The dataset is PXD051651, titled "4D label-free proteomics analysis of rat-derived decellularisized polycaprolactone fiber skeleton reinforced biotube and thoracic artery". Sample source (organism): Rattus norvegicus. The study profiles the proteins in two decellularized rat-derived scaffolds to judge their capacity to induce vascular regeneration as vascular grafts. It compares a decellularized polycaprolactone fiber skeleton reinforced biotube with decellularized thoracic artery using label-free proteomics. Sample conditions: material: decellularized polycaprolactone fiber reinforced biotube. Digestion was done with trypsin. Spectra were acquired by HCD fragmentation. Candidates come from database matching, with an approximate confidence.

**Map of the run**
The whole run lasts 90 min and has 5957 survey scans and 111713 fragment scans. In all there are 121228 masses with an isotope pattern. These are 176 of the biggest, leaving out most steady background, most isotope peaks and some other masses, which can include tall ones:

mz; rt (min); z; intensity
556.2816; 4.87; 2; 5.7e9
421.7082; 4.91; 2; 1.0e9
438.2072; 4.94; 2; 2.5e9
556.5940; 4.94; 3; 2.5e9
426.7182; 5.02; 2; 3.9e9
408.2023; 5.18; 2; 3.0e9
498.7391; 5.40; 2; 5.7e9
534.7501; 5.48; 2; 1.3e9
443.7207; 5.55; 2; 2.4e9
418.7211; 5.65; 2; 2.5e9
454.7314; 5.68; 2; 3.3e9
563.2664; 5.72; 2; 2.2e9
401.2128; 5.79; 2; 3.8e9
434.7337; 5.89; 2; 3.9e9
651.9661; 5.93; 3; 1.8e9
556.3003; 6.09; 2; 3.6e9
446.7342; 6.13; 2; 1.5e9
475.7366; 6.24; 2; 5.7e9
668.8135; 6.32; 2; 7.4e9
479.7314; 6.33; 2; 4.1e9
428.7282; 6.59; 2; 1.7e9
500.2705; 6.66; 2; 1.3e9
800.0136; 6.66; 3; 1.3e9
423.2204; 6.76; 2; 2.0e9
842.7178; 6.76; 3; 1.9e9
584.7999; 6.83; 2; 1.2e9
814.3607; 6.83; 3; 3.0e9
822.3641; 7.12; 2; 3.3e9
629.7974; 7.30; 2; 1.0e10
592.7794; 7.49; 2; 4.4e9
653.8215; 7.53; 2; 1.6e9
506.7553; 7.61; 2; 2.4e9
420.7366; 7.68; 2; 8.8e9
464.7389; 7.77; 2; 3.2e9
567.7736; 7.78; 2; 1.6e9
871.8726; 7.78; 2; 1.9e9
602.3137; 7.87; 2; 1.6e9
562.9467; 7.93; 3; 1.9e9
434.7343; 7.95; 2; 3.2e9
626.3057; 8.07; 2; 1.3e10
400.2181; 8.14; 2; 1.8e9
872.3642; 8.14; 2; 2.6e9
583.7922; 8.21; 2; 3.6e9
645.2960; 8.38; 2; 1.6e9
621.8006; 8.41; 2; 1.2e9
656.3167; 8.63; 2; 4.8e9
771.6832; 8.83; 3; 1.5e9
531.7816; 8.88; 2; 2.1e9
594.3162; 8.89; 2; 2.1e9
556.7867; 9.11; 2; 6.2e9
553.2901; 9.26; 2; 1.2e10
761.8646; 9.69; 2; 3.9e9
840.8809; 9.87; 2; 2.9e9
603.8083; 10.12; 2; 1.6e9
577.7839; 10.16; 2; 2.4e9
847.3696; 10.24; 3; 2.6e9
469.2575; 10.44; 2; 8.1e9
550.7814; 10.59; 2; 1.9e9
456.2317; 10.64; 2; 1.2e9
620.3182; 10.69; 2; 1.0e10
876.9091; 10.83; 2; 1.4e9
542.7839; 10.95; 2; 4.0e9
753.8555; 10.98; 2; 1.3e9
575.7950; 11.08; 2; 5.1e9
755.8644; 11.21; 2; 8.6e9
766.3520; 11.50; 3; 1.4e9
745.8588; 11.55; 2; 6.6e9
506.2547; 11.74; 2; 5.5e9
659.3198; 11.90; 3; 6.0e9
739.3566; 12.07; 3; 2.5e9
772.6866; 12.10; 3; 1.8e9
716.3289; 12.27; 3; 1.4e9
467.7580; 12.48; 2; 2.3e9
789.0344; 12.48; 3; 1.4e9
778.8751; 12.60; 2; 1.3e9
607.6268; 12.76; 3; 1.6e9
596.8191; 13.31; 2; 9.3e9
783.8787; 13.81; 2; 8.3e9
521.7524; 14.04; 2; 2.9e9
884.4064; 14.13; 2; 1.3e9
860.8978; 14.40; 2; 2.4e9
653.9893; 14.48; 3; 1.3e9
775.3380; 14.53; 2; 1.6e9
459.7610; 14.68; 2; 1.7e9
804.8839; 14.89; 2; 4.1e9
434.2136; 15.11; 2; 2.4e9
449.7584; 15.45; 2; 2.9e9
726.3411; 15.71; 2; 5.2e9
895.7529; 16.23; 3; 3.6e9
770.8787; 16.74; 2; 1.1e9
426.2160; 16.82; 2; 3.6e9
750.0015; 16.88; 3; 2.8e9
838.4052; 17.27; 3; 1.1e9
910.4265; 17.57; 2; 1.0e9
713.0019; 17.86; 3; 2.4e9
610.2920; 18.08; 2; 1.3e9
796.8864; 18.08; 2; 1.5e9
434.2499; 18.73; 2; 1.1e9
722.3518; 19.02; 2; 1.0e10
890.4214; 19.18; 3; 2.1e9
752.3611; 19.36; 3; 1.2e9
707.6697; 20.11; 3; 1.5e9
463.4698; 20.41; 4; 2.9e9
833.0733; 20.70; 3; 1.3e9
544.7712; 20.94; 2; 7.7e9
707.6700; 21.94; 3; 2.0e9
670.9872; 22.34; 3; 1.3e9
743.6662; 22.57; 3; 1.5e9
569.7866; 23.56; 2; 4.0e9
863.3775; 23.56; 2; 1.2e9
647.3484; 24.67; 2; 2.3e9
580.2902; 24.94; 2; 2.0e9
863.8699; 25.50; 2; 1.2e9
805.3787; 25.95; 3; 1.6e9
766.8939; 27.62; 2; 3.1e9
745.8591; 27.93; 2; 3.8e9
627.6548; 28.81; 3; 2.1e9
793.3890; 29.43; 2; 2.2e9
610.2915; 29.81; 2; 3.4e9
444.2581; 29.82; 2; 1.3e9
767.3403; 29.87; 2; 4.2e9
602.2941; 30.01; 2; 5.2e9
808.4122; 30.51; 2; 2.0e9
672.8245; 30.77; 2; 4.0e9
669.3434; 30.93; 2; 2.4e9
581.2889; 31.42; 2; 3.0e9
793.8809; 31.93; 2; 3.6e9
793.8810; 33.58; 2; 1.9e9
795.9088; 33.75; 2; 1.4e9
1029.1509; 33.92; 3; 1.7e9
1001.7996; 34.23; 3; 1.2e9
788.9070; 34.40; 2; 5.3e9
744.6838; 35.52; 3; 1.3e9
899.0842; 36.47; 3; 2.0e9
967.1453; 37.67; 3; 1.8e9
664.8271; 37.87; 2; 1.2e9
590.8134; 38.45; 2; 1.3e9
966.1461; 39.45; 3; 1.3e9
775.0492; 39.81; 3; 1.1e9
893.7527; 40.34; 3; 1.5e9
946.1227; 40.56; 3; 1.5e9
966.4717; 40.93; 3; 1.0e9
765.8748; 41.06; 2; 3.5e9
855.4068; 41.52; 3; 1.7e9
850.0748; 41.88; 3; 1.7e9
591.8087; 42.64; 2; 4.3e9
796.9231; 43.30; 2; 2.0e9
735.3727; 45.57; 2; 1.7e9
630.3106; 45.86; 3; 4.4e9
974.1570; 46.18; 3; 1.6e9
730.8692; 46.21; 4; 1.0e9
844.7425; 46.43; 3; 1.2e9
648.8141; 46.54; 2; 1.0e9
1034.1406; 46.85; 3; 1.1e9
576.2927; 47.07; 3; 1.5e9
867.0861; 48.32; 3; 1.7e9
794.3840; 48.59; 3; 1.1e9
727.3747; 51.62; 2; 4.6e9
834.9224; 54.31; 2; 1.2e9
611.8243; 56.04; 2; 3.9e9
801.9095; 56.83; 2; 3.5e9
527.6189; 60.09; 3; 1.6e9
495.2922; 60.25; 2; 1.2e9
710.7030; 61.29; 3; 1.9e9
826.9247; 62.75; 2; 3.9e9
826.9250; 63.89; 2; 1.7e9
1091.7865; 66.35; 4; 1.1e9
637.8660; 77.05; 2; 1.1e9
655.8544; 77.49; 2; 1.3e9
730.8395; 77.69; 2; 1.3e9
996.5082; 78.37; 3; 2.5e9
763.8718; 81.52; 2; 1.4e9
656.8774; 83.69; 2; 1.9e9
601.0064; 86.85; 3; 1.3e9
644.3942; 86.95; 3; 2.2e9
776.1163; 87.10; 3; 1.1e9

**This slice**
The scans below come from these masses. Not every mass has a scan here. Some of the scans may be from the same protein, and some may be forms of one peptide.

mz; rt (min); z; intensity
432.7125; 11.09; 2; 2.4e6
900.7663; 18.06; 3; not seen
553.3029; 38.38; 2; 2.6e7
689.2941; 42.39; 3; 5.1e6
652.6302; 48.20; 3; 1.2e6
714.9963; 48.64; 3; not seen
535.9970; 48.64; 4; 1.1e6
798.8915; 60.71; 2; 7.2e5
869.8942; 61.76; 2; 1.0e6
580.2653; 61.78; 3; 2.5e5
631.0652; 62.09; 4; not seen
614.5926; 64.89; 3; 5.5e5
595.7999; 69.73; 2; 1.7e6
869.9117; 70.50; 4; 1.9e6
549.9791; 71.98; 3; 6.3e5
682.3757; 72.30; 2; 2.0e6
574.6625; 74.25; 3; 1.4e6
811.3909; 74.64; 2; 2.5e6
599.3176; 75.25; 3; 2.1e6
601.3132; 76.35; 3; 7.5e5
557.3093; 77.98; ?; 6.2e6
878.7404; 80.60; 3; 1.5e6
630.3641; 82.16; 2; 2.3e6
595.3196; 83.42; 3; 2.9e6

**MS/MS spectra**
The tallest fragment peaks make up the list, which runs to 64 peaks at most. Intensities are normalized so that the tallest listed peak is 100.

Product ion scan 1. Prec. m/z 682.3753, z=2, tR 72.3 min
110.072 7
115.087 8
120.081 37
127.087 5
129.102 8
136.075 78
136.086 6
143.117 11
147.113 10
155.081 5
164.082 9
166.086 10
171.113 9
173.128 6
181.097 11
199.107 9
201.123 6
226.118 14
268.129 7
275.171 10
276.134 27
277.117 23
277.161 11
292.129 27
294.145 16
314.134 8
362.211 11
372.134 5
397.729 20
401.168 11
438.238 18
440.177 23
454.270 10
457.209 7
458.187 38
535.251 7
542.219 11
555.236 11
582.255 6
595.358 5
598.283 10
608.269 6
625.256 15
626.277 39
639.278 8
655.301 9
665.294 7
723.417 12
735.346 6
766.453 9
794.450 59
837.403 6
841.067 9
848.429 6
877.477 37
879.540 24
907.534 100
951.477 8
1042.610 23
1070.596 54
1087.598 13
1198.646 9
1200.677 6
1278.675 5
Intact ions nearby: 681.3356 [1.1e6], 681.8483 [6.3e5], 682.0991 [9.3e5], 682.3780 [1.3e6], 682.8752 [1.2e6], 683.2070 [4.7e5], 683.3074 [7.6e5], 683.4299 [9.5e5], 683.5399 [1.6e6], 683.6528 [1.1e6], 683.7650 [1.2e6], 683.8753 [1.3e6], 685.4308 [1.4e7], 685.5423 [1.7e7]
Labelled peaks: 166.086 = y1+ +F, 294.145 = y2+ +Q, 457.209 = y3+ +Y, 595.358 = b5+, 723.417 = b6+ +Q, 362.211 = b6++, 794.450 = b7+ +A, 397.729 = b7++, 907.534 = b8+ +L, 454.270 = b8++, 1070.596 = b9+ +Y, 1198.646 = b10+ +Q, 276.134 = y2-H2O+, 277.117 = y2-NH3+, 440.177 = y3-NH3+, 766.453 = a7+, 879.540 = a8+, 1042.610 = a9+, 292.129 = internal YQ, 120.081 = immonium F, 136.075 = immonium Y
First choice: RPIVEQALYQF, probability 99%

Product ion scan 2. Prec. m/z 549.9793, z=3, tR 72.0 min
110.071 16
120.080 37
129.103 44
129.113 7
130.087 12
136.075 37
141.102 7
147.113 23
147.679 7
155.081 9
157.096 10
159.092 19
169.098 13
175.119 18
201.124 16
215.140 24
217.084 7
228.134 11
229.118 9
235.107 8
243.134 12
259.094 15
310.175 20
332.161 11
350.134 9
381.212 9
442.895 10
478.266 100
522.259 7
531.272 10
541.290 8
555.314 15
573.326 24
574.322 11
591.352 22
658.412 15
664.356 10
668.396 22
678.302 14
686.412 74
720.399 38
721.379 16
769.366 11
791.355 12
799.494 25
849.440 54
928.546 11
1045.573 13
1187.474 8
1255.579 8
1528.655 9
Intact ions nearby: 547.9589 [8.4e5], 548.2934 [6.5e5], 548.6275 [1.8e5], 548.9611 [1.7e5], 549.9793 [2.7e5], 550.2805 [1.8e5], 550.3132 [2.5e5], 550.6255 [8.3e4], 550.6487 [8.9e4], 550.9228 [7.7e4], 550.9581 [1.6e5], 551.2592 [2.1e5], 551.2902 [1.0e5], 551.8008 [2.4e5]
Labelled peaks: 147.113 = y1+ +K, 310.175 = y2+ +Y, 381.212 = y3+ +A, 478.266 = y4+ +P, 591.352 = y5+ +L, 720.399 = y6+ +E, 849.440 = y7+ +E, 573.326 = b5+, 686.412 = b6+ +L, 799.494 = b7+ +L, 928.546 = b8+ +E, 129.103 = y1-H2O+, 130.087 = y1-NH3+, 574.322 = y5-NH3+, 555.314 = b5-H2O+, 668.396 = b6-H2O+, 658.412 = a6+, 141.102 = internal PA-CO, 169.098 = internal PA, 215.140 = internal TL, 235.107 = internal AY, 243.134 = internal LE, 259.094 = internal EE, 332.161 = internal PAY, 136.075 = immonium Y
First choice: KLETTLLEELPAYK, probability 99%

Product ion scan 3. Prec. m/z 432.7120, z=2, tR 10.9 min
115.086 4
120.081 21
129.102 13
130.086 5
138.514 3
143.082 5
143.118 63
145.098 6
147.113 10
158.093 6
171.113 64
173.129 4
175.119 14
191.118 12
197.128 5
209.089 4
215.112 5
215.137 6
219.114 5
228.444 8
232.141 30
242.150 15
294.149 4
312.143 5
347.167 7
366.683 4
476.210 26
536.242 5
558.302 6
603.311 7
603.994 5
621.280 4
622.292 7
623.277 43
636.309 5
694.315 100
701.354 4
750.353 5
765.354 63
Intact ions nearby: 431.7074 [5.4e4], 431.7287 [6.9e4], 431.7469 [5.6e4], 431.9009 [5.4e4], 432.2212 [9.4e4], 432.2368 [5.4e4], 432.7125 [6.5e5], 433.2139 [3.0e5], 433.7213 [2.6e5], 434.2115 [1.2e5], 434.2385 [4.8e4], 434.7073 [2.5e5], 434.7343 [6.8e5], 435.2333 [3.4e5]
Labelled peaks: 175.119 = y1+ +R, 232.141 = y2+ +G, 347.167 = y3+ +D, 476.210 = y4+ +E, 623.277 = y5+ +F, 312.143 = y5++, 694.315 = y6+ +A, 765.354 = y7+ +A, 171.113 = b2+ +VA, 242.150 = b3+ +A, 158.093 = y1-NH3+, 215.112 = y2-NH3+, 143.118 = a2+, 115.086 = internal AA-CO, 143.082 = internal AA, 191.118 = internal AF-CO, 219.114 = internal AF, 120.081 = immonium F
First choice: VAAFEDGR, probability 99%

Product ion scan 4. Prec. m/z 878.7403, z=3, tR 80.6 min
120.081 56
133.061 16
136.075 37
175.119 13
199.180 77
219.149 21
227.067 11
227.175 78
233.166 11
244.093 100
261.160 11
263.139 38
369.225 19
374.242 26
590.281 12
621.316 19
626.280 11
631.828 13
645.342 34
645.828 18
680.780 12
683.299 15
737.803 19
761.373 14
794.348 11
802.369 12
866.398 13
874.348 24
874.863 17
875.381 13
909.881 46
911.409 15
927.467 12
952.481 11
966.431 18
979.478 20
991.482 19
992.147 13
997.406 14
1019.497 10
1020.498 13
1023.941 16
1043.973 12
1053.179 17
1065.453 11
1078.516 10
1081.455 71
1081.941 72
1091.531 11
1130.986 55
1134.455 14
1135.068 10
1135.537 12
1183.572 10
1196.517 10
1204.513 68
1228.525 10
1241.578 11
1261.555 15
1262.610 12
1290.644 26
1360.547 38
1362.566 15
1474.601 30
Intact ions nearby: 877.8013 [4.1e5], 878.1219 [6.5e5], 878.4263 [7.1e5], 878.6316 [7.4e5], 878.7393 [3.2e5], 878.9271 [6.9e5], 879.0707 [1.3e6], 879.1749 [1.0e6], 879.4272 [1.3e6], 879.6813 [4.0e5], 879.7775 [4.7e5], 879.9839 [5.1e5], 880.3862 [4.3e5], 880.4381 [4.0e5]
Labelled peaks: 175.119 = y1+ +R, 997.406 = y8+, 1134.455 = y9+ +H, 1360.547 = y11+ +PE, 680.780 = y11++, 1474.601 = y12+ +N, 737.803 = y12++, 794.348 = y13++ +I, 874.348 = y14++ +C[+57.0215], 909.881 = y15++ +A, 966.431 = y16++ +I, 1023.941 = y17++ +D, 1081.455 = y18++ +D, 1130.986 = y19++ +V, 1204.513 = y20++ +F, 227.175 = b2+ +IL, 374.242 = b3+ +F, 1078.516 = b18++, 199.180 = a2+, 233.166 = internal LF-CO, 261.160 = internal LF, 120.081 = immonium F
First choice: ILFVDDIAC[+57.0215]INPEHC[+57.0215]MQVC[+57.0215]GSR, probability 90%

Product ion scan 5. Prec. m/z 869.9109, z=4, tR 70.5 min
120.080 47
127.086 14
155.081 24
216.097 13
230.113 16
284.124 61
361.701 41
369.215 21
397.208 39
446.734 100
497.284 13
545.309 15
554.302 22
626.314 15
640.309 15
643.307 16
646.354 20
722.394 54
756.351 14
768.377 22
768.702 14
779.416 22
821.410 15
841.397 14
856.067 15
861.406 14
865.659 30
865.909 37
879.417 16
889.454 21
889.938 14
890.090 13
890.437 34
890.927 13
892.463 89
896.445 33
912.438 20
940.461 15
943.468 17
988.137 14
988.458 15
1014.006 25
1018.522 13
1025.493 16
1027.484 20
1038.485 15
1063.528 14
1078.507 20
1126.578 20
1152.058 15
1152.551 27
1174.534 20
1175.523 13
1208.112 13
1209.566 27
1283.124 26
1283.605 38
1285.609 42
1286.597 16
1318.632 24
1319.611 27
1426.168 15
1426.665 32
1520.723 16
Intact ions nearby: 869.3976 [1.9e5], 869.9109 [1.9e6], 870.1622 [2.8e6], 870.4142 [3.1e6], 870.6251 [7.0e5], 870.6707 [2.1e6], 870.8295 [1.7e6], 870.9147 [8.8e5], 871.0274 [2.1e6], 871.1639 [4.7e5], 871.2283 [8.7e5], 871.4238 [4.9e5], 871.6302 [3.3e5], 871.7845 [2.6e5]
Labelled peaks: 545.309 = y5+, 646.354 = y6+ +T, 896.445 = y8+ +SY, 1025.493 = y9+ +E, 1285.609 = y11+ +PY, 643.307 = y11++, 821.410 = y14++ +VEK, 889.938 = y15++ +H, 940.461 = y16++ +T, 1014.006 = y17++ +F, 1078.507 = y18++ +E, 1152.058 = y19++ +F, 768.377 = y19+++, 1209.566 = y20++ +D, 1318.632 = y22++ +AF, 879.417 = y22+++, 1426.168 = y24++ +SQ, 1027.484 = y26+++ +TQ, 155.081 = b2+ +PG, 284.124 = b3+ +E, 397.208 = b4+ +I, 626.314 = b6+ +TQ, 841.397 = b8+ +SQ, 912.438 = b9+ +A, 1174.534 = b11+ +FD, 890.090 = b23+++, 127.086 = a2+, 369.215 = a4+, 865.659 = precursor-NH3++++, 216.097 = internal QS, 230.113 = internal TQ, 120.080 = immonium F, 865.909 = precursor-NH3++++ 13C, 1152.551 = y19++ 13C, 1426.665 = y24++ 13C
First choice: PGEITQSQAFDFEFTHVEKPYESYTGQNVK, probability 99%

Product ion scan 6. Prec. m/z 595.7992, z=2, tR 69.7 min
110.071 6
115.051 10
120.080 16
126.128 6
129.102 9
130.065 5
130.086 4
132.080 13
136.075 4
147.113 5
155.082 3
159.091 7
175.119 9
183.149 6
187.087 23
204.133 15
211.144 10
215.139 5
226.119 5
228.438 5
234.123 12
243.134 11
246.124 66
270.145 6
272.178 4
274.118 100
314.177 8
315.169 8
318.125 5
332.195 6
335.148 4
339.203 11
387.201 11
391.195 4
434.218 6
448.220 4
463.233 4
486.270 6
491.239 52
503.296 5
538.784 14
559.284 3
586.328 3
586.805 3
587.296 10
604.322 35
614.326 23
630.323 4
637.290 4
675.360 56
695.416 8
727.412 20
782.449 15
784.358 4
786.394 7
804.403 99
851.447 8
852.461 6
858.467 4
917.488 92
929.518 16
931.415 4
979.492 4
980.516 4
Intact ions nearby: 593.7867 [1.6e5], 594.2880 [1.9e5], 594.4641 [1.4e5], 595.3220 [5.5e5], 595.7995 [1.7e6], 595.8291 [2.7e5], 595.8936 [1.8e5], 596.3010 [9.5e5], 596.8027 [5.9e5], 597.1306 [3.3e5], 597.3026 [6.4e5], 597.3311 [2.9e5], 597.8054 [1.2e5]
Labelled peaks: 175.119 = y1+ +R, 335.148 = y2+ +C[+57.0215], 434.218 = y3+ +V, 491.239 = y4+ +G, 604.322 = y5+ +L, 675.360 = y6+ +A, 804.403 = y7+ +E, 917.488 = y8+ +I, 274.118 = b2+ +SW, 387.201 = b3+ +I, 318.125 = y2-NH3+, 786.394 = y7-H2O+, 246.124 = a2+, 215.139 = internal IE-CO, 243.134 = internal IE, 159.091 = immonium W
First choice: SWIEALGVC[+57.0215]R, probability 90%

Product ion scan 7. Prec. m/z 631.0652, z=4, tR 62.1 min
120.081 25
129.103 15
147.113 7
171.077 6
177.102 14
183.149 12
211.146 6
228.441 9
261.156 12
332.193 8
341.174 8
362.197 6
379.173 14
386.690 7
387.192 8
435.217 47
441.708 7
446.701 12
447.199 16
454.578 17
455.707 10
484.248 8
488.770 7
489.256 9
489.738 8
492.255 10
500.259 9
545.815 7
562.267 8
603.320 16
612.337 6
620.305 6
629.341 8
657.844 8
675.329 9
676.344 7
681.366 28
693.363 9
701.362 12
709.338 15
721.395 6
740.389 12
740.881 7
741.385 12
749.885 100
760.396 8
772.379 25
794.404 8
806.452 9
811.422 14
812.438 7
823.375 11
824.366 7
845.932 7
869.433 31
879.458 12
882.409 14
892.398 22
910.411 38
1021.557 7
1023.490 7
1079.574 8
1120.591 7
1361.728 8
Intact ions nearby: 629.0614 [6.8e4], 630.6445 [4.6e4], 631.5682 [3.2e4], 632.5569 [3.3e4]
Labelled peaks: 147.113 = y1+ +K, 261.156 = y2+ +N, 332.193 = y3+ +A, 721.395 = y6+ +FEL, 879.458 = y8+ +GT, 1120.591 = y10+ +IQ, 629.341 = y11++ +H, 657.844 = y12++ +G, 701.362 = y13++ +S, 749.885 = y14++ +P, 500.259 = y14+++, 562.267 = b4+, 709.338 = b5+ +F, 823.375 = b6+ +N, 910.411 = b7+ +S, 455.707 = b7++, 1023.490 = b8+ +L, 129.103 = y1-H2O+, 740.881 = y14-H2O++, 892.398 = b7-H2O+, 446.701 = b7-H2O++, 447.199 = b7-NH3++, 882.409 = a7+, 183.149 = internal LP-CO, 211.146 = internal LP, 379.173 = internal PSGH, 492.255 = internal PSGHI, 120.081 = immonium F, 741.385 = y14-H2O++ 13C
First choice: FREEFNSLPSGHIQGTFELANK, probability 99%

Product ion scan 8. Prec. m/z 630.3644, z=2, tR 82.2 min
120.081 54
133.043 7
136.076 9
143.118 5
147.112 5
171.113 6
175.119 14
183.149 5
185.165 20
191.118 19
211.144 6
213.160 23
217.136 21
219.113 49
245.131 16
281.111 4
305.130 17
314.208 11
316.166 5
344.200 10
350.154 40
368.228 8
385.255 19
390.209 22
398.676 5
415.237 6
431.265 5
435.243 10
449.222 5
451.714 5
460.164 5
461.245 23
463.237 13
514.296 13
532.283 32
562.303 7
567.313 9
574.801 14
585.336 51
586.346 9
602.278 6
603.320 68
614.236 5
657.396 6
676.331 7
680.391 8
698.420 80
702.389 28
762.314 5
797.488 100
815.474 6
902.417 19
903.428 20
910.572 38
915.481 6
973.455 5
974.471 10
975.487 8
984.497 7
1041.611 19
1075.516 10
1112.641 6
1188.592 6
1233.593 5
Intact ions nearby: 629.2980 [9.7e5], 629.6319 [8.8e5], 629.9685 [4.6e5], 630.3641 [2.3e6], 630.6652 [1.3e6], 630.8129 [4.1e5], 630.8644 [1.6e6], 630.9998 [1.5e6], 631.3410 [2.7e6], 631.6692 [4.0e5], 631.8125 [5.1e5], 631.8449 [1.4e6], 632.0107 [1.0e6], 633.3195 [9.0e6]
Labelled peaks: 175.119 = y1+ +R, 385.255 = y3+ +PL, 514.296 = y4+ +E, 585.336 = y5+ +A, 698.420 = y6+ +I, 797.488 = y7+ +V, 910.572 = y8+ +I, 1041.611 = y9+ +M, 1112.641 = y10+ +A, 219.113 = b2+ +FA, 350.154 = b3+ +M, 463.237 = b4+ +I, 562.303 = b5+ +V, 368.228 = y3-NH3+, 191.118 = a2+, 435.243 = a4+, 183.149 = internal PL-CO, 185.165 = internal IV-CO, 211.144 = internal PL, 213.160 = internal IV, 217.136 = internal MI-CO, 245.131 = internal MI, 316.166 = internal AMI, 344.200 = internal MIV, 415.237 = internal AMIV, 120.081 = immonium F
First choice: FAMIVIAEPLR, probability 99%

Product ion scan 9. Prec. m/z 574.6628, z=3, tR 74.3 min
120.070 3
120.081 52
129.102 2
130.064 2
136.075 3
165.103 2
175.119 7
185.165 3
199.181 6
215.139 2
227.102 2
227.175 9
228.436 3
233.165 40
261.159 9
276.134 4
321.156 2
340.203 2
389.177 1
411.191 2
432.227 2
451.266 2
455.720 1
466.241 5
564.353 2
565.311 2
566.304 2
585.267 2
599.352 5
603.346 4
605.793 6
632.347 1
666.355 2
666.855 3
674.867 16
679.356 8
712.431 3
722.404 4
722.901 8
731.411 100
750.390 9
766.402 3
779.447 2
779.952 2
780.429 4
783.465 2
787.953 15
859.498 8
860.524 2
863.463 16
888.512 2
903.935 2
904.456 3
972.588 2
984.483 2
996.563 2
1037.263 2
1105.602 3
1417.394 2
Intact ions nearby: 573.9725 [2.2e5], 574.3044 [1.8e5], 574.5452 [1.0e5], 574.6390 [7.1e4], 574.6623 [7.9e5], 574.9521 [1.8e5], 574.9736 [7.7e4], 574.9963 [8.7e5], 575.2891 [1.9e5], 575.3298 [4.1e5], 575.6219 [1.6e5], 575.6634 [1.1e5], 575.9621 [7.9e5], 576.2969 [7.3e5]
Labelled peaks: 175.119 = y1+ +R, 466.241 = y3+ +QY, 565.311 = y4+ +V, 679.356 = y5+ +N, 750.390 = y6+ +A, 863.463 = y7+ +I, 1105.602 = y9+ +LE, 674.867 = y11++ +SR, 731.411 = y12++ +L, 787.953 = y13++ +I, 261.159 = b2+ +FI, 859.498 = b7+, 972.588 = b8+ +I, 321.156 = y2-NH3+, 666.355 = y11-NH3++, 722.404 = y12-H2O++, 722.901 = y12-NH3++, 779.447 = y13-NH3++, 233.165 = a2+, 199.181 = internal IL-CO, 227.175 = internal IL, 120.081 = immonium F, 136.075 = immonium Y, 779.952 = y13-NH3++ 13C
First choice: FILSRLEIANVQYR, probability 99%

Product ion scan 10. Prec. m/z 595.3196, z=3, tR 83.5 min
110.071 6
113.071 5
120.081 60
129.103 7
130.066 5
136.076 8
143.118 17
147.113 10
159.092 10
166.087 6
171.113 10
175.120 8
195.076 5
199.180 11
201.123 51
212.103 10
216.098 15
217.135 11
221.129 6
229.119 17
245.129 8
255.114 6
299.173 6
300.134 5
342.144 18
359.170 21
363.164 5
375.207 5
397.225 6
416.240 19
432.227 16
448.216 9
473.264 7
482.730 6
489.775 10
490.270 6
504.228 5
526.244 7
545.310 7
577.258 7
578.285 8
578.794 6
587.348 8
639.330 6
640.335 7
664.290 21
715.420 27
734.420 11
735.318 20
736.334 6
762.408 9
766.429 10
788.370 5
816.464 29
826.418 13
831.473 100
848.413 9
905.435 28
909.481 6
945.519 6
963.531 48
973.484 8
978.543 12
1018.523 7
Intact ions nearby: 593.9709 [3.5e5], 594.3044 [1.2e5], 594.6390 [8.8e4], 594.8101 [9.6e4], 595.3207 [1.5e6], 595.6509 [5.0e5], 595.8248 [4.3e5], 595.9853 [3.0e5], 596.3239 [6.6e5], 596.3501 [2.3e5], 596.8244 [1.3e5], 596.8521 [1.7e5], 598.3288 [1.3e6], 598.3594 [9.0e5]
Labelled peaks: 175.120 = y1+ +R, 448.216 = y4+ +EGS, 577.258 = y5+ +E, 664.290 = y6+ +S, 848.413 = y8+ +LA, 905.435 = y9+ +G, 1018.523 = y10+ +I, 171.113 = b2+ +GL, 299.173 = b3+ +Q, 766.429 = b7+, 245.129 = y2-NH3+, 216.098 = y4-NH3++, 143.118 = a2+, 397.225 = internal PLW, 159.092 = immonium W
First choice: GLQAPLWIGLASEEGSR, probability 90%

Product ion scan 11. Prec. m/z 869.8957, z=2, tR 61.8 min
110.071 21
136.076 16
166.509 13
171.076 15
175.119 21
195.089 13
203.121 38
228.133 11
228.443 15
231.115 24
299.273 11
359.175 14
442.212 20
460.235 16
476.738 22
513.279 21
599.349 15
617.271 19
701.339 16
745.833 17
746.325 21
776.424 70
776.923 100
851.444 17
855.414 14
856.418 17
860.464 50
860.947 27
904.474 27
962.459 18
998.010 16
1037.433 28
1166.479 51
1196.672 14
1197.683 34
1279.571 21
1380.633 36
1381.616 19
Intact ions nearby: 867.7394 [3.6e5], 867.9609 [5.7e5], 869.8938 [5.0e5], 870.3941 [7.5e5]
Labelled peaks: 617.271 = y4+, 746.325 = y5+ +E, 1037.433 = y7+ +QY, 1166.479 = y8+ +E, 1279.571 = y9+ +L, 1380.633 = y10+ +T, 231.115 = b2+ +MV, 359.175 = b3+ +Q, 745.833 = y11-H2O++, 442.212 = b4-H2O+, 203.121 = a2+, 136.076 = immonium Y
First choice: MVQTLEQYEFC[+57.0215]YK, probability 99%

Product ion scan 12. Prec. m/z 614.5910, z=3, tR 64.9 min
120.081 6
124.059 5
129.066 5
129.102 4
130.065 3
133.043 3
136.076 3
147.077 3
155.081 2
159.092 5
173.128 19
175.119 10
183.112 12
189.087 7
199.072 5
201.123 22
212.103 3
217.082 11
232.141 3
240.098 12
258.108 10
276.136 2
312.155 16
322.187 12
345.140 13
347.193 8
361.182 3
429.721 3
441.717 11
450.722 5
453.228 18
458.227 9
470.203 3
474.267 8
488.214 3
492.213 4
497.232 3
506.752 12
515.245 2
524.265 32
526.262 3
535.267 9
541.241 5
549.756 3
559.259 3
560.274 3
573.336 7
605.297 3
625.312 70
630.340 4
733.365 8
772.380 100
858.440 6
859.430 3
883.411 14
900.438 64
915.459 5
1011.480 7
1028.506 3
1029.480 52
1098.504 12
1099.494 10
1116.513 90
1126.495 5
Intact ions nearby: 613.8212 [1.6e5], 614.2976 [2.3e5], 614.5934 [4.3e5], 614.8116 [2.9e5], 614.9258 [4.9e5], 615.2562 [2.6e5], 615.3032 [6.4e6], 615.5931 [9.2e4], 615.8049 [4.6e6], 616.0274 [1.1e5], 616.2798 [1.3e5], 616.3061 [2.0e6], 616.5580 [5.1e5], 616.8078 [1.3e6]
Labelled peaks: 175.119 = y1+ +R, 232.141 = y2+ +G, 361.182 = y3+ +E, 474.267 = y4+ +I, 573.336 = y5+ +V, 733.365 = y6+ +C[+57.0215], 133.043 = immonium C(cam), 136.076 = immonium Y, 159.092 = immonium W
First choice: DSQDPYC[+57.0215]GWC[+57.0215]VIEGR, probability 90%

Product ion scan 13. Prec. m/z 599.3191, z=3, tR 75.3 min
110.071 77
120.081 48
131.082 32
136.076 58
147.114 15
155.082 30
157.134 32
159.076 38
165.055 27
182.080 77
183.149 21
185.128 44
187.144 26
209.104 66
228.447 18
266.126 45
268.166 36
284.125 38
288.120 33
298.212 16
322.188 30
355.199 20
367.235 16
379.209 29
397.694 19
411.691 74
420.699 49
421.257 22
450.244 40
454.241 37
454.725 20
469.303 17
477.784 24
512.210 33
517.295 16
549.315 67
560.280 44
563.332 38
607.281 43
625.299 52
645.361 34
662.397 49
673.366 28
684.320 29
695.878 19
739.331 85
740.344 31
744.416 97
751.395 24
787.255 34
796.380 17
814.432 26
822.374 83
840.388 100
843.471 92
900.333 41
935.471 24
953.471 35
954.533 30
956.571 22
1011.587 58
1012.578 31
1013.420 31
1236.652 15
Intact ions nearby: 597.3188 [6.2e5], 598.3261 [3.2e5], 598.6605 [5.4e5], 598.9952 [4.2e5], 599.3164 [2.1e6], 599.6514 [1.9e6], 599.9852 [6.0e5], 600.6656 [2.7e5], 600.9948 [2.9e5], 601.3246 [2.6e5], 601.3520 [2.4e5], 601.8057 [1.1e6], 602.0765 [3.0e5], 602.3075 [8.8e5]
Labelled peaks: 182.080 = y1+ +Y, 560.280 = y4+ +HQL, 673.366 = y5+ +L, 744.416 = y6+ +A, 843.471 = y7+ +V, 956.571 = y8+ +L, 209.104 = b2+ +AH, 512.210 = b5+ +TDS, 625.299 = b6+ +L, 739.331 = b7+ +N, 840.388 = b8+ +T, 420.699 = b8++, 953.471 = b9+ +L, 1236.652 = b12+ +VAL, 751.395 = b14++ +HQ, 607.281 = b6-H2O+, 822.374 = b8-H2O+, 411.691 = b8-H2O++, 935.471 = b9-H2O+, 157.134 = internal AL-CO, 185.128 = internal AL, 266.126 = internal HQ, 322.188 = internal ALH, 379.209 = internal LHQ, 421.257 = internal VALH, 450.244 = internal ALHQ, 110.071 = immonium H, 136.076 = immonium Y
First choice: AHTDSLNTLVALHQLY, probability 90%

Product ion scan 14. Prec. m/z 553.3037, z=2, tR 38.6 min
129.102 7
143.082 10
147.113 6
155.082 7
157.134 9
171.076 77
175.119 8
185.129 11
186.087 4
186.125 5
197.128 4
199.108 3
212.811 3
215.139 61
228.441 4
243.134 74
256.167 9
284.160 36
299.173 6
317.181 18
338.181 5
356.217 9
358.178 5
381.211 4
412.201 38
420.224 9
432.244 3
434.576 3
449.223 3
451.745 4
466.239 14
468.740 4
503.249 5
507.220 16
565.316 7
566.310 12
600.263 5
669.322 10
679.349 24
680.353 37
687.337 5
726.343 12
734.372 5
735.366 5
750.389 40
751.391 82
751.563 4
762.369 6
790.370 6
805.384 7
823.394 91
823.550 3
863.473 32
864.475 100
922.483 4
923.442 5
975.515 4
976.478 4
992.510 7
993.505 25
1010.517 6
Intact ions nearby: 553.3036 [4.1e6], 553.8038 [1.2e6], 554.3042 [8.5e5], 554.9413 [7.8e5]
Against scan 9, this peptide measures about 616.37 Da lighter. Recurring here: scan 9's y1+, y3+, y4+, y5+, y6+ and y7+. Moved by the same mass: scan 9's b8+ to 356.217 (b3+ here).
Labelled peaks: 175.119 = y1+ +R, 338.181 = y2+ +Y, 466.239 = y3+ +Q, 565.316 = y4+ +V, 679.349 = y5+ +N, 750.389 = y6+ +A, 863.473 = y7+ +I, 432.244 = y7++, 992.510 = y8+ +E, 243.134 = b2+ +LE, 356.217 = b3+ +I, 449.223 = y3-NH3+, 751.391 = b7-NH3+, 215.139 = a2+, 299.173 = internal IAN
First choice: LEIANVQYR, probability 99%

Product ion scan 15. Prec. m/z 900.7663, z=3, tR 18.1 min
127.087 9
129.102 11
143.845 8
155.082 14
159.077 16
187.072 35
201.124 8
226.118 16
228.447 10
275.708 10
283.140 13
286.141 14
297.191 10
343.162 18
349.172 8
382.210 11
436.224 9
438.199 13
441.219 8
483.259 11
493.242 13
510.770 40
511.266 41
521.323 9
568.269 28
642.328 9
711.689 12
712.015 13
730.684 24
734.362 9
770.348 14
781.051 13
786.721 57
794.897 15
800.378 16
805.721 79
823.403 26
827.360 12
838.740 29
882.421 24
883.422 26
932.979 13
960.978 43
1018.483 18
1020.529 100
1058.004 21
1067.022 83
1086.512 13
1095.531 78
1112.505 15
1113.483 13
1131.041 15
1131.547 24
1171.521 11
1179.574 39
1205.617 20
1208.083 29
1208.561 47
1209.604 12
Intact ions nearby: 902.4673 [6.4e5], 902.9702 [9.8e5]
Labelled peaks: 800.378 = y15++, 1018.483 = y20++, 1067.022 = y21++ +P, 1095.531 = y22++ +G, 1131.041 = y23++ +A, 1179.574 = y24++ +P, 1208.083 = y25++ +G, 805.721 = y25+++, 187.072 = b2+ +GE, 286.141 = b3+ +V, 343.162 = b4+ +G, 568.269 = b7+ +PAG, 1058.004 = y21-H2O++, 1086.512 = y22-H2O++, 493.242 = b6-H2O+, 159.077 = a2+, 226.118 = internal GPA, 283.140 = internal GPAG, 1131.547 = y23++ 13C
First choice: GEVGPAGPPGPKGDRGDQ[+0.9840]GDPGLPGVC[+57.0215]R, probability 65%

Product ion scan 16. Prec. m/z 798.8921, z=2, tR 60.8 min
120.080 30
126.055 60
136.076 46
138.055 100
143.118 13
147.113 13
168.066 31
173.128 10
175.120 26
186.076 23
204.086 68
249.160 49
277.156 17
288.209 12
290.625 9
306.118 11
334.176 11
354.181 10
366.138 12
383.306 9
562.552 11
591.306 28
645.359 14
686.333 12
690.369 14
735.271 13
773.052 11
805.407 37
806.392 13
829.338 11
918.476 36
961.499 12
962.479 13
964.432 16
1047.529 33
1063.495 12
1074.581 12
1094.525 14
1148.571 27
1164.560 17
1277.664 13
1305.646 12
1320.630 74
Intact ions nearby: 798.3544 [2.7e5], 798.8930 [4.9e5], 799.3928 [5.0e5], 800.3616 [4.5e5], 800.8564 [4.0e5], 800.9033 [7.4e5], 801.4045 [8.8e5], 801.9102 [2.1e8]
Labelled peaks: 175.120 = y1+ +R, 591.306 = y5+, 690.369 = y6+ +V, 805.407 = y7+ +D, 918.476 = y8+ +L, 1047.529 = y9+ +E, 1148.571 = y10+ +T, 1320.630 = y12+ +GD, 277.156 = b2+ +LY, 334.176 = b3+ +G, 249.160 = a2+, 136.076 = immonium Y
First choice: LYGDTELDVSSLER, probability 99%

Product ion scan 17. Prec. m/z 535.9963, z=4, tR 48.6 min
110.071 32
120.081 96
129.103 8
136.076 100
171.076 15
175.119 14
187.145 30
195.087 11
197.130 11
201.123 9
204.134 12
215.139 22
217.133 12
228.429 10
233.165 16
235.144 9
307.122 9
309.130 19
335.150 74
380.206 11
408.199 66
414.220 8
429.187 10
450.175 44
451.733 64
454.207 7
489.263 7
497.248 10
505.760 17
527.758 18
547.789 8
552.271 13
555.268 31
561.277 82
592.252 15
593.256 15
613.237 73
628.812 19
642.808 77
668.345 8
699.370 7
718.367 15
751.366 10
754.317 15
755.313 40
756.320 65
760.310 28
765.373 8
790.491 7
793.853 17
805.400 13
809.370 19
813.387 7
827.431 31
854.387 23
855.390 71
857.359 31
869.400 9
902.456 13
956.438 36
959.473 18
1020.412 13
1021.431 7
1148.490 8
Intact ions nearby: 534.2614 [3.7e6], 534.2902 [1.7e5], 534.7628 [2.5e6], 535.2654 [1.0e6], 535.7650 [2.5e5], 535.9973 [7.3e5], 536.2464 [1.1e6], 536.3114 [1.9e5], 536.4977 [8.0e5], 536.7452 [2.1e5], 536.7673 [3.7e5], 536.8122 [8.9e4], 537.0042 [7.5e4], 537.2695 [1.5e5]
Labelled peaks: 175.119 = y1+ +R, 335.150 = y2+ +C[+57.0215], 450.175 = y3+ +D, 613.237 = y4+ +Y, 307.122 = y4++, 760.310 = y5+ +F, 857.359 = y6+ +P, 429.187 = y6++, 1020.412 = y7+ +Y, 1148.490 = y8+ +Q, 793.853 = y12++, 195.087 = b2+ +HG, 309.130 = b3+ +N, 408.199 = b4+ +V, 555.268 = b5+ +F, 668.345 = b6+ +L, 497.248 = b9++ +TSH, 561.277 = b10++ +Q, 642.808 = b11++ +Y, 552.271 = b10-H2O++, 380.206 = a4+, 187.145 = internal LT-CO, 197.130 = internal LT-H2O, 215.139 = internal LT, 110.071 = immonium H, 120.081 = immonium F, 136.076 = immonium Y
First choice: HGNVFLTSHQYPFYDC[+57.0215]R, probability 99%

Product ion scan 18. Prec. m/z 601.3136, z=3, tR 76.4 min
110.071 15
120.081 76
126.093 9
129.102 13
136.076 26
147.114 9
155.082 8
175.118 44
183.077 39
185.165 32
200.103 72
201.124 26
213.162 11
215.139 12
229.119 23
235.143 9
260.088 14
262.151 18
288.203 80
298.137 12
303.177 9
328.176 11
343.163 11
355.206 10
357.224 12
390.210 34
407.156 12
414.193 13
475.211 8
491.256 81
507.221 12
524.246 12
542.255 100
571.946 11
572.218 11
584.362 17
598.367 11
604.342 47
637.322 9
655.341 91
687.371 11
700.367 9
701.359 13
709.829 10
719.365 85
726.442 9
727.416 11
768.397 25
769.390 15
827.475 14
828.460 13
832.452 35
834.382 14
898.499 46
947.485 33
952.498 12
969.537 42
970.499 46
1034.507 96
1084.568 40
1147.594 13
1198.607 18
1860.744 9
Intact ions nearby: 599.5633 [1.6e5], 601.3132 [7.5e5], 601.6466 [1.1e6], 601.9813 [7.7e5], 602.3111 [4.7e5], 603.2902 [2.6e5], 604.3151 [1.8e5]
Labelled peaks: 175.118 = y1+ +R, 303.177 = y2+ +Q, 390.210 = y3+ +S, 491.256 = y4+ +T, 604.342 = y5+ +L, 719.365 = y6+ +D, 832.452 = y7+ +L, 947.485 = y8+ +D, 1034.507 = y9+ +S, 1147.594 = y10+ +L, 155.082 = b2+ +PG, 343.163 = b4+ +ST, 414.193 = b5+ +A, 542.255 = b6+ +Q, 655.341 = b7+ +I, 970.499 = b10+ +LSD, 1198.607 = b12+ +LD, 701.359 = y6-H2O+, 524.246 = b6-H2O+, 637.322 = b7-H2O+, 200.103 = internal AQ, 201.124 = internal LS, 215.139 = internal LT, 229.119 = internal DL
First choice: PGSTAQILSDLDLTSQR, probability 99%

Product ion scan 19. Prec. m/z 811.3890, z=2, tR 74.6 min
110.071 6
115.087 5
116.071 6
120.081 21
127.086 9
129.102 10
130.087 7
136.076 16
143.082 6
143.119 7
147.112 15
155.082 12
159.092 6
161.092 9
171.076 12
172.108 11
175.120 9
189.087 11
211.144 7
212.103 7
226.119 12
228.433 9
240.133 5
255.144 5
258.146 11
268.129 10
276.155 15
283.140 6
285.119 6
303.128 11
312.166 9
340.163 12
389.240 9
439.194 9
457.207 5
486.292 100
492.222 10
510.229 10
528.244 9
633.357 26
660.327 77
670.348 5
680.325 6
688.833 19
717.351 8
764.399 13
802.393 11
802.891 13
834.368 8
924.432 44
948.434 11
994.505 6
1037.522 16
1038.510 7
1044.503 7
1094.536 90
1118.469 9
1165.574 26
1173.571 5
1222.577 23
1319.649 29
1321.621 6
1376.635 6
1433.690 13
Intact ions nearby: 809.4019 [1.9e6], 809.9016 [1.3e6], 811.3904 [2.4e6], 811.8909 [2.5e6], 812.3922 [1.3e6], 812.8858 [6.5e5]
Labelled peaks: 147.112 = y1+ +K, 276.155 = y2+ +E, 389.240 = y3+ +L, 486.292 = y4+ +P, 633.357 = y5+ +F, 764.399 = y6+ +M, 924.432 = y7+ +C[+57.0215], 1037.522 = y8+ +L, 1094.536 = y9+ +G, 1165.574 = y10+ +A, 1222.577 = y11+ +G, 1319.649 = y12+ +P, 660.327 = y12++, 688.833 = y13++ +G, 1433.690 = y14+ +G, 717.351 = y14++, 189.087 = b2+ +ST, 303.128 = b4+ +GG, 457.207 = b6+ +PG, 528.244 = b7+ +A, 129.102 = y1-H2O+, 130.087 = y1-NH3+, 258.146 = y2-H2O+, 171.076 = b2-H2O+, 285.119 = b4-H2O+, 439.194 = b6-H2O+, 510.229 = b7-H2O+, 680.325 = b9-H2O+, 1118.469 = b12-H2O+, 161.092 = a2+, 802.393 = precursor-H2O++, 127.086 = internal GP-CO, 155.082 = internal GP, 211.144 = internal PL, 212.103 = internal GGP, 226.119 = internal PGA, 283.140 = internal GPGA, 120.081 = immonium F, 802.891 = precursor-H2O++ 13C
First choice: STGGPGAGLC[+57.0215]MFPLEK, probability 99%

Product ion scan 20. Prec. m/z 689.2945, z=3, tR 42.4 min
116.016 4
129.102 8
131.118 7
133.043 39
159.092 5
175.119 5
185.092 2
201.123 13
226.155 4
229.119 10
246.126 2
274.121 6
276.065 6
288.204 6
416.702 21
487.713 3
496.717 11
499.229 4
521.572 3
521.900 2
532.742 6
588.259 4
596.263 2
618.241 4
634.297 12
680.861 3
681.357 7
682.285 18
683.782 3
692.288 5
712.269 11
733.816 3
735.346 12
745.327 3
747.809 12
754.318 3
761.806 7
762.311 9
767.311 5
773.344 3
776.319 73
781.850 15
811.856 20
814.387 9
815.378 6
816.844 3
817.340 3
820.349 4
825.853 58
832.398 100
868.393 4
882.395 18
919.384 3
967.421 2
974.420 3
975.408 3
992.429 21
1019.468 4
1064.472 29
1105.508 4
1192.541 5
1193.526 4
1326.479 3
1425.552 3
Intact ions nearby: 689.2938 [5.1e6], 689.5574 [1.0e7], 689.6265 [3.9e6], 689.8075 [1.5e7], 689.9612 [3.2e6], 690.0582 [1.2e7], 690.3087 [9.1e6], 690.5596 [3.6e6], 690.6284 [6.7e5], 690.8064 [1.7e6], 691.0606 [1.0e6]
Labelled peaks: 175.119 = y1+ +R, 692.288 = y5+, 820.349 = y6+ +Q, 967.421 = y7+ +F, 1064.472 = y8+ +P, 532.742 = y8++, 1192.541 = y9+ +Q, 781.850 = y12++ +PSW, 919.384 = y14++ +C[+57.0215]D, 229.119 = b2+ +VE, 618.241 = y4-NH3+, 588.259 = y9-NH3++, 773.344 = y12-NH3++, 776.319 = b13-NH3++, 201.123 = a2+, 499.229 = internal PSWQ, 133.043 = immonium C(cam), 159.092 = immonium W
First choice: VEC[+57.0215]DPSWQPFQGHC[+57.0215]YR, probability 99%
Probable co-eluting peptide: KPPDAGGC[+57.0215]VHGDGDMGVLC[+57.0215]PTGC[+57.0215]ELR/4 at m/z 689.55, with 226.155 = b2+, 288.204 = y2+, 634.297 = y5+, 735.346 = y6+, 832.398 = y7+, 992.429 = y8+, 1019.468 = b10+, 1105.508 = y9+

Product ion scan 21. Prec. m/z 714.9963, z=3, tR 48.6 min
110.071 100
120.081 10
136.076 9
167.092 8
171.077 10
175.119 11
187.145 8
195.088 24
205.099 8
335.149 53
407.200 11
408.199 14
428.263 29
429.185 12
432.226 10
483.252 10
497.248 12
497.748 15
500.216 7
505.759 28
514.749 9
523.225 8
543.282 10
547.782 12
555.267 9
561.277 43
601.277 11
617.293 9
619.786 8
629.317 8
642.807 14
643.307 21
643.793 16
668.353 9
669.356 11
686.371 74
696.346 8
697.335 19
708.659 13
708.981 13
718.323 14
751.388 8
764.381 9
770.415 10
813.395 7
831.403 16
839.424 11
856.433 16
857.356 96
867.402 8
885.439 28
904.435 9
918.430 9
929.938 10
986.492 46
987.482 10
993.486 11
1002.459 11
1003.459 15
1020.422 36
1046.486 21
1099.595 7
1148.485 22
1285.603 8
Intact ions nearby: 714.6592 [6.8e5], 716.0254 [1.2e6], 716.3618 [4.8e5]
Labelled peaks: 175.119 = y1+ +R, 335.149 = y2+ +C[+57.0215], 857.356 = y6+, 429.185 = y6++, 1020.422 = y7+ +Y, 1148.485 = y8+ +Q, 867.402 = y13++, 1002.459 = y16++ +GNV, 195.088 = b2+ +HG, 408.199 = b4+ +NV, 555.267 = b5+ +F, 668.353 = b6+ +L, 856.433 = b8+ +TS, 993.486 = b9+ +H, 497.248 = b9++, 561.277 = b10++ +Q, 642.807 = b11++ +Y, 751.388 = b7-H2O+, 167.092 = a2+, 708.659 = precursor-NH3+++, 110.071 = immonium H, 120.081 = immonium F, 136.076 = immonium Y, 497.748 = b9++ 13C, 643.307 = b11++ 13C, 669.356 = b6+ 13C
First choice: HGNVFLTSHQYPFYDC[+57.0215]R with an M+2 precursor, probability 99%

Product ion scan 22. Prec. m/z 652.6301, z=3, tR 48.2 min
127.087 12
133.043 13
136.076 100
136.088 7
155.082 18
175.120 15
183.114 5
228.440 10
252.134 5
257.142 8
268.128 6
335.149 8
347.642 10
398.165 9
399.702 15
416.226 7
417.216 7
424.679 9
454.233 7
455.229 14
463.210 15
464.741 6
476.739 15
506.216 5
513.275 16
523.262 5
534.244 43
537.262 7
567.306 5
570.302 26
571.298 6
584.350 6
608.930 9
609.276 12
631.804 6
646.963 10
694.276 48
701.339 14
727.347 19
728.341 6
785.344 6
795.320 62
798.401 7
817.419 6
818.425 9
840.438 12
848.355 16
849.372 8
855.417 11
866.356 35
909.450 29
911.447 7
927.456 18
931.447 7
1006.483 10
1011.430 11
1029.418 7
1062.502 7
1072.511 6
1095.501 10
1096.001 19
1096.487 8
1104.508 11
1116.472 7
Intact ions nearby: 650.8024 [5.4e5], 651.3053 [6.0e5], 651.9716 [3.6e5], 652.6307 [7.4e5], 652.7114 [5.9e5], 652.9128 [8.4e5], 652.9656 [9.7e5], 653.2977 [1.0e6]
Labelled peaks: 175.120 = y1+ +R, 335.149 = y2+ +C[+57.0215], 463.210 = y3+ +Q, 534.244 = y4+ +A, 694.276 = y5+ +C[+57.0215], 347.642 = y5++, 795.320 = y6+ +T, 398.165 = y6++, 866.356 = y7+ +A, 1029.418 = y8+ +Y, 1116.472 = y9+ +S, 567.306 = b5+, 727.347 = b6+ +C[+57.0215], 840.438 = b7+ +L, 927.456 = b8+ +S, 848.355 = y7-H2O+, 424.679 = y7-H2O++, 1011.430 = y8-H2O+, 506.216 = y8-H2O++, 909.450 = b8-H2O+, 1072.511 = b9-H2O+, 646.963 = precursor-NH3+++, 133.043 = immonium C(cam), 136.076 = immonium Y
First choice: LPVQEC[+57.0215]LSYATC[+57.0215]AQC[+57.0215]R, probability 99%

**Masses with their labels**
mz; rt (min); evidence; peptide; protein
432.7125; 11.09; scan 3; VAAFEDGR; Plxnb2
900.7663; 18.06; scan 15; GEVGPAGPPGPKGDRGDQ[+0.9840]GDPGLPGVC[+57.0215]R (uncertain); C1qtnf7, if the peptide is right
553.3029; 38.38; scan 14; LEIANVQYR; Cd59
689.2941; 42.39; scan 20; VEC[+57.0215]DPSWQPFQGHC[+57.0215]YR; Mrc2
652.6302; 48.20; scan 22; LPVQEC[+57.0215]LSYATC[+57.0215]AQC[+57.0215]R; Plxnb2
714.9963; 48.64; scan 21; HGNVFLTSHQYPFYDC[+57.0215]R with an M+2 precursor; Plxnb2
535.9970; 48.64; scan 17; HGNVFLTSHQYPFYDC[+57.0215]R; Plxnb2
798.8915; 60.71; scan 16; LYGDTELDVSSLER; Ptpre
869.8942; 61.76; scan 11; MVQTLEQYEFC[+57.0215]YK; Ptpre
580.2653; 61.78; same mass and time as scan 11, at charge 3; MVQTLEQYEFC[+57.0215]YK; Ptpre
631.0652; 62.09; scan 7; FREEFNSLPSGHIQGTFELANK; Ptpre
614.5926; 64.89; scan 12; DSQDPYC[+57.0215]GWC[+57.0215]VIEGR; Plxnb2
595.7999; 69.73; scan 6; SWIEALGVC[+57.0215]R; Mrc2
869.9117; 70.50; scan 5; PGEITQSQAFDFEFTHVEKPYESYTGQNVK; Vps26b
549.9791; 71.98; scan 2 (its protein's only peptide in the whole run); KLETTLLEELPAYK; Similar to novel protein (F1LVT9) (rests on one peptide)
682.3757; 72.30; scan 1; RPIVEQALYQF; Plxnb2
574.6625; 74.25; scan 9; FILSRLEIANVQYR; Cd59
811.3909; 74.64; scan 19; STGGPGAGLC[+57.0215]MFPLEK; Plxnb2
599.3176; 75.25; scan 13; AHTDSLNTLVALHQLY; Plxnb2
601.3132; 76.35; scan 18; PGSTAQILSDLDLTSQR; Plxnb2
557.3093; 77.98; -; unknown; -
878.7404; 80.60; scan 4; ILFVDDIAC[+57.0215]INPEHC[+57.0215]MQVC[+57.0215]GSR; Slc5a3
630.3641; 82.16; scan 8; FAMIVIAEPLR; Plxnb2
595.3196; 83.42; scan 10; GLQAPLWIGLASEEGSR; Mrc2

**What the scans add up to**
- Scans 1, 3, 8, 12, 13, 17, 18, 19, 21 and 22: 9 peptides of Plexin-B2 (Plxnb2, A6K7K6). These scans cover residues 219-226, 304-319, 466-496, 602-618, 1017-1027, 1312-1322, 1522-1538 and 1783-1798 of its 1841 residues.
- Scans 6, 10 and 20: 3 peptides of C-type mannose receptor 2 (Mrc2, Q4TU93). These scans cover residues 379-394, 695-704 and 1177-1193 of its 1480 residues.
- Scans 7, 11 and 16: 3 peptides of Receptor-type tyrosine-protein phosphatase epsilon (Ptpre, B2GV87). These scans cover residues 134-155, 395-408 and 671-683 of its 699 residues.
- Scans 9 and 14: 2 peptides of CD59 glycoprotein (Cd59, P27274). These scans cover residues 71-84 of its 126 residues.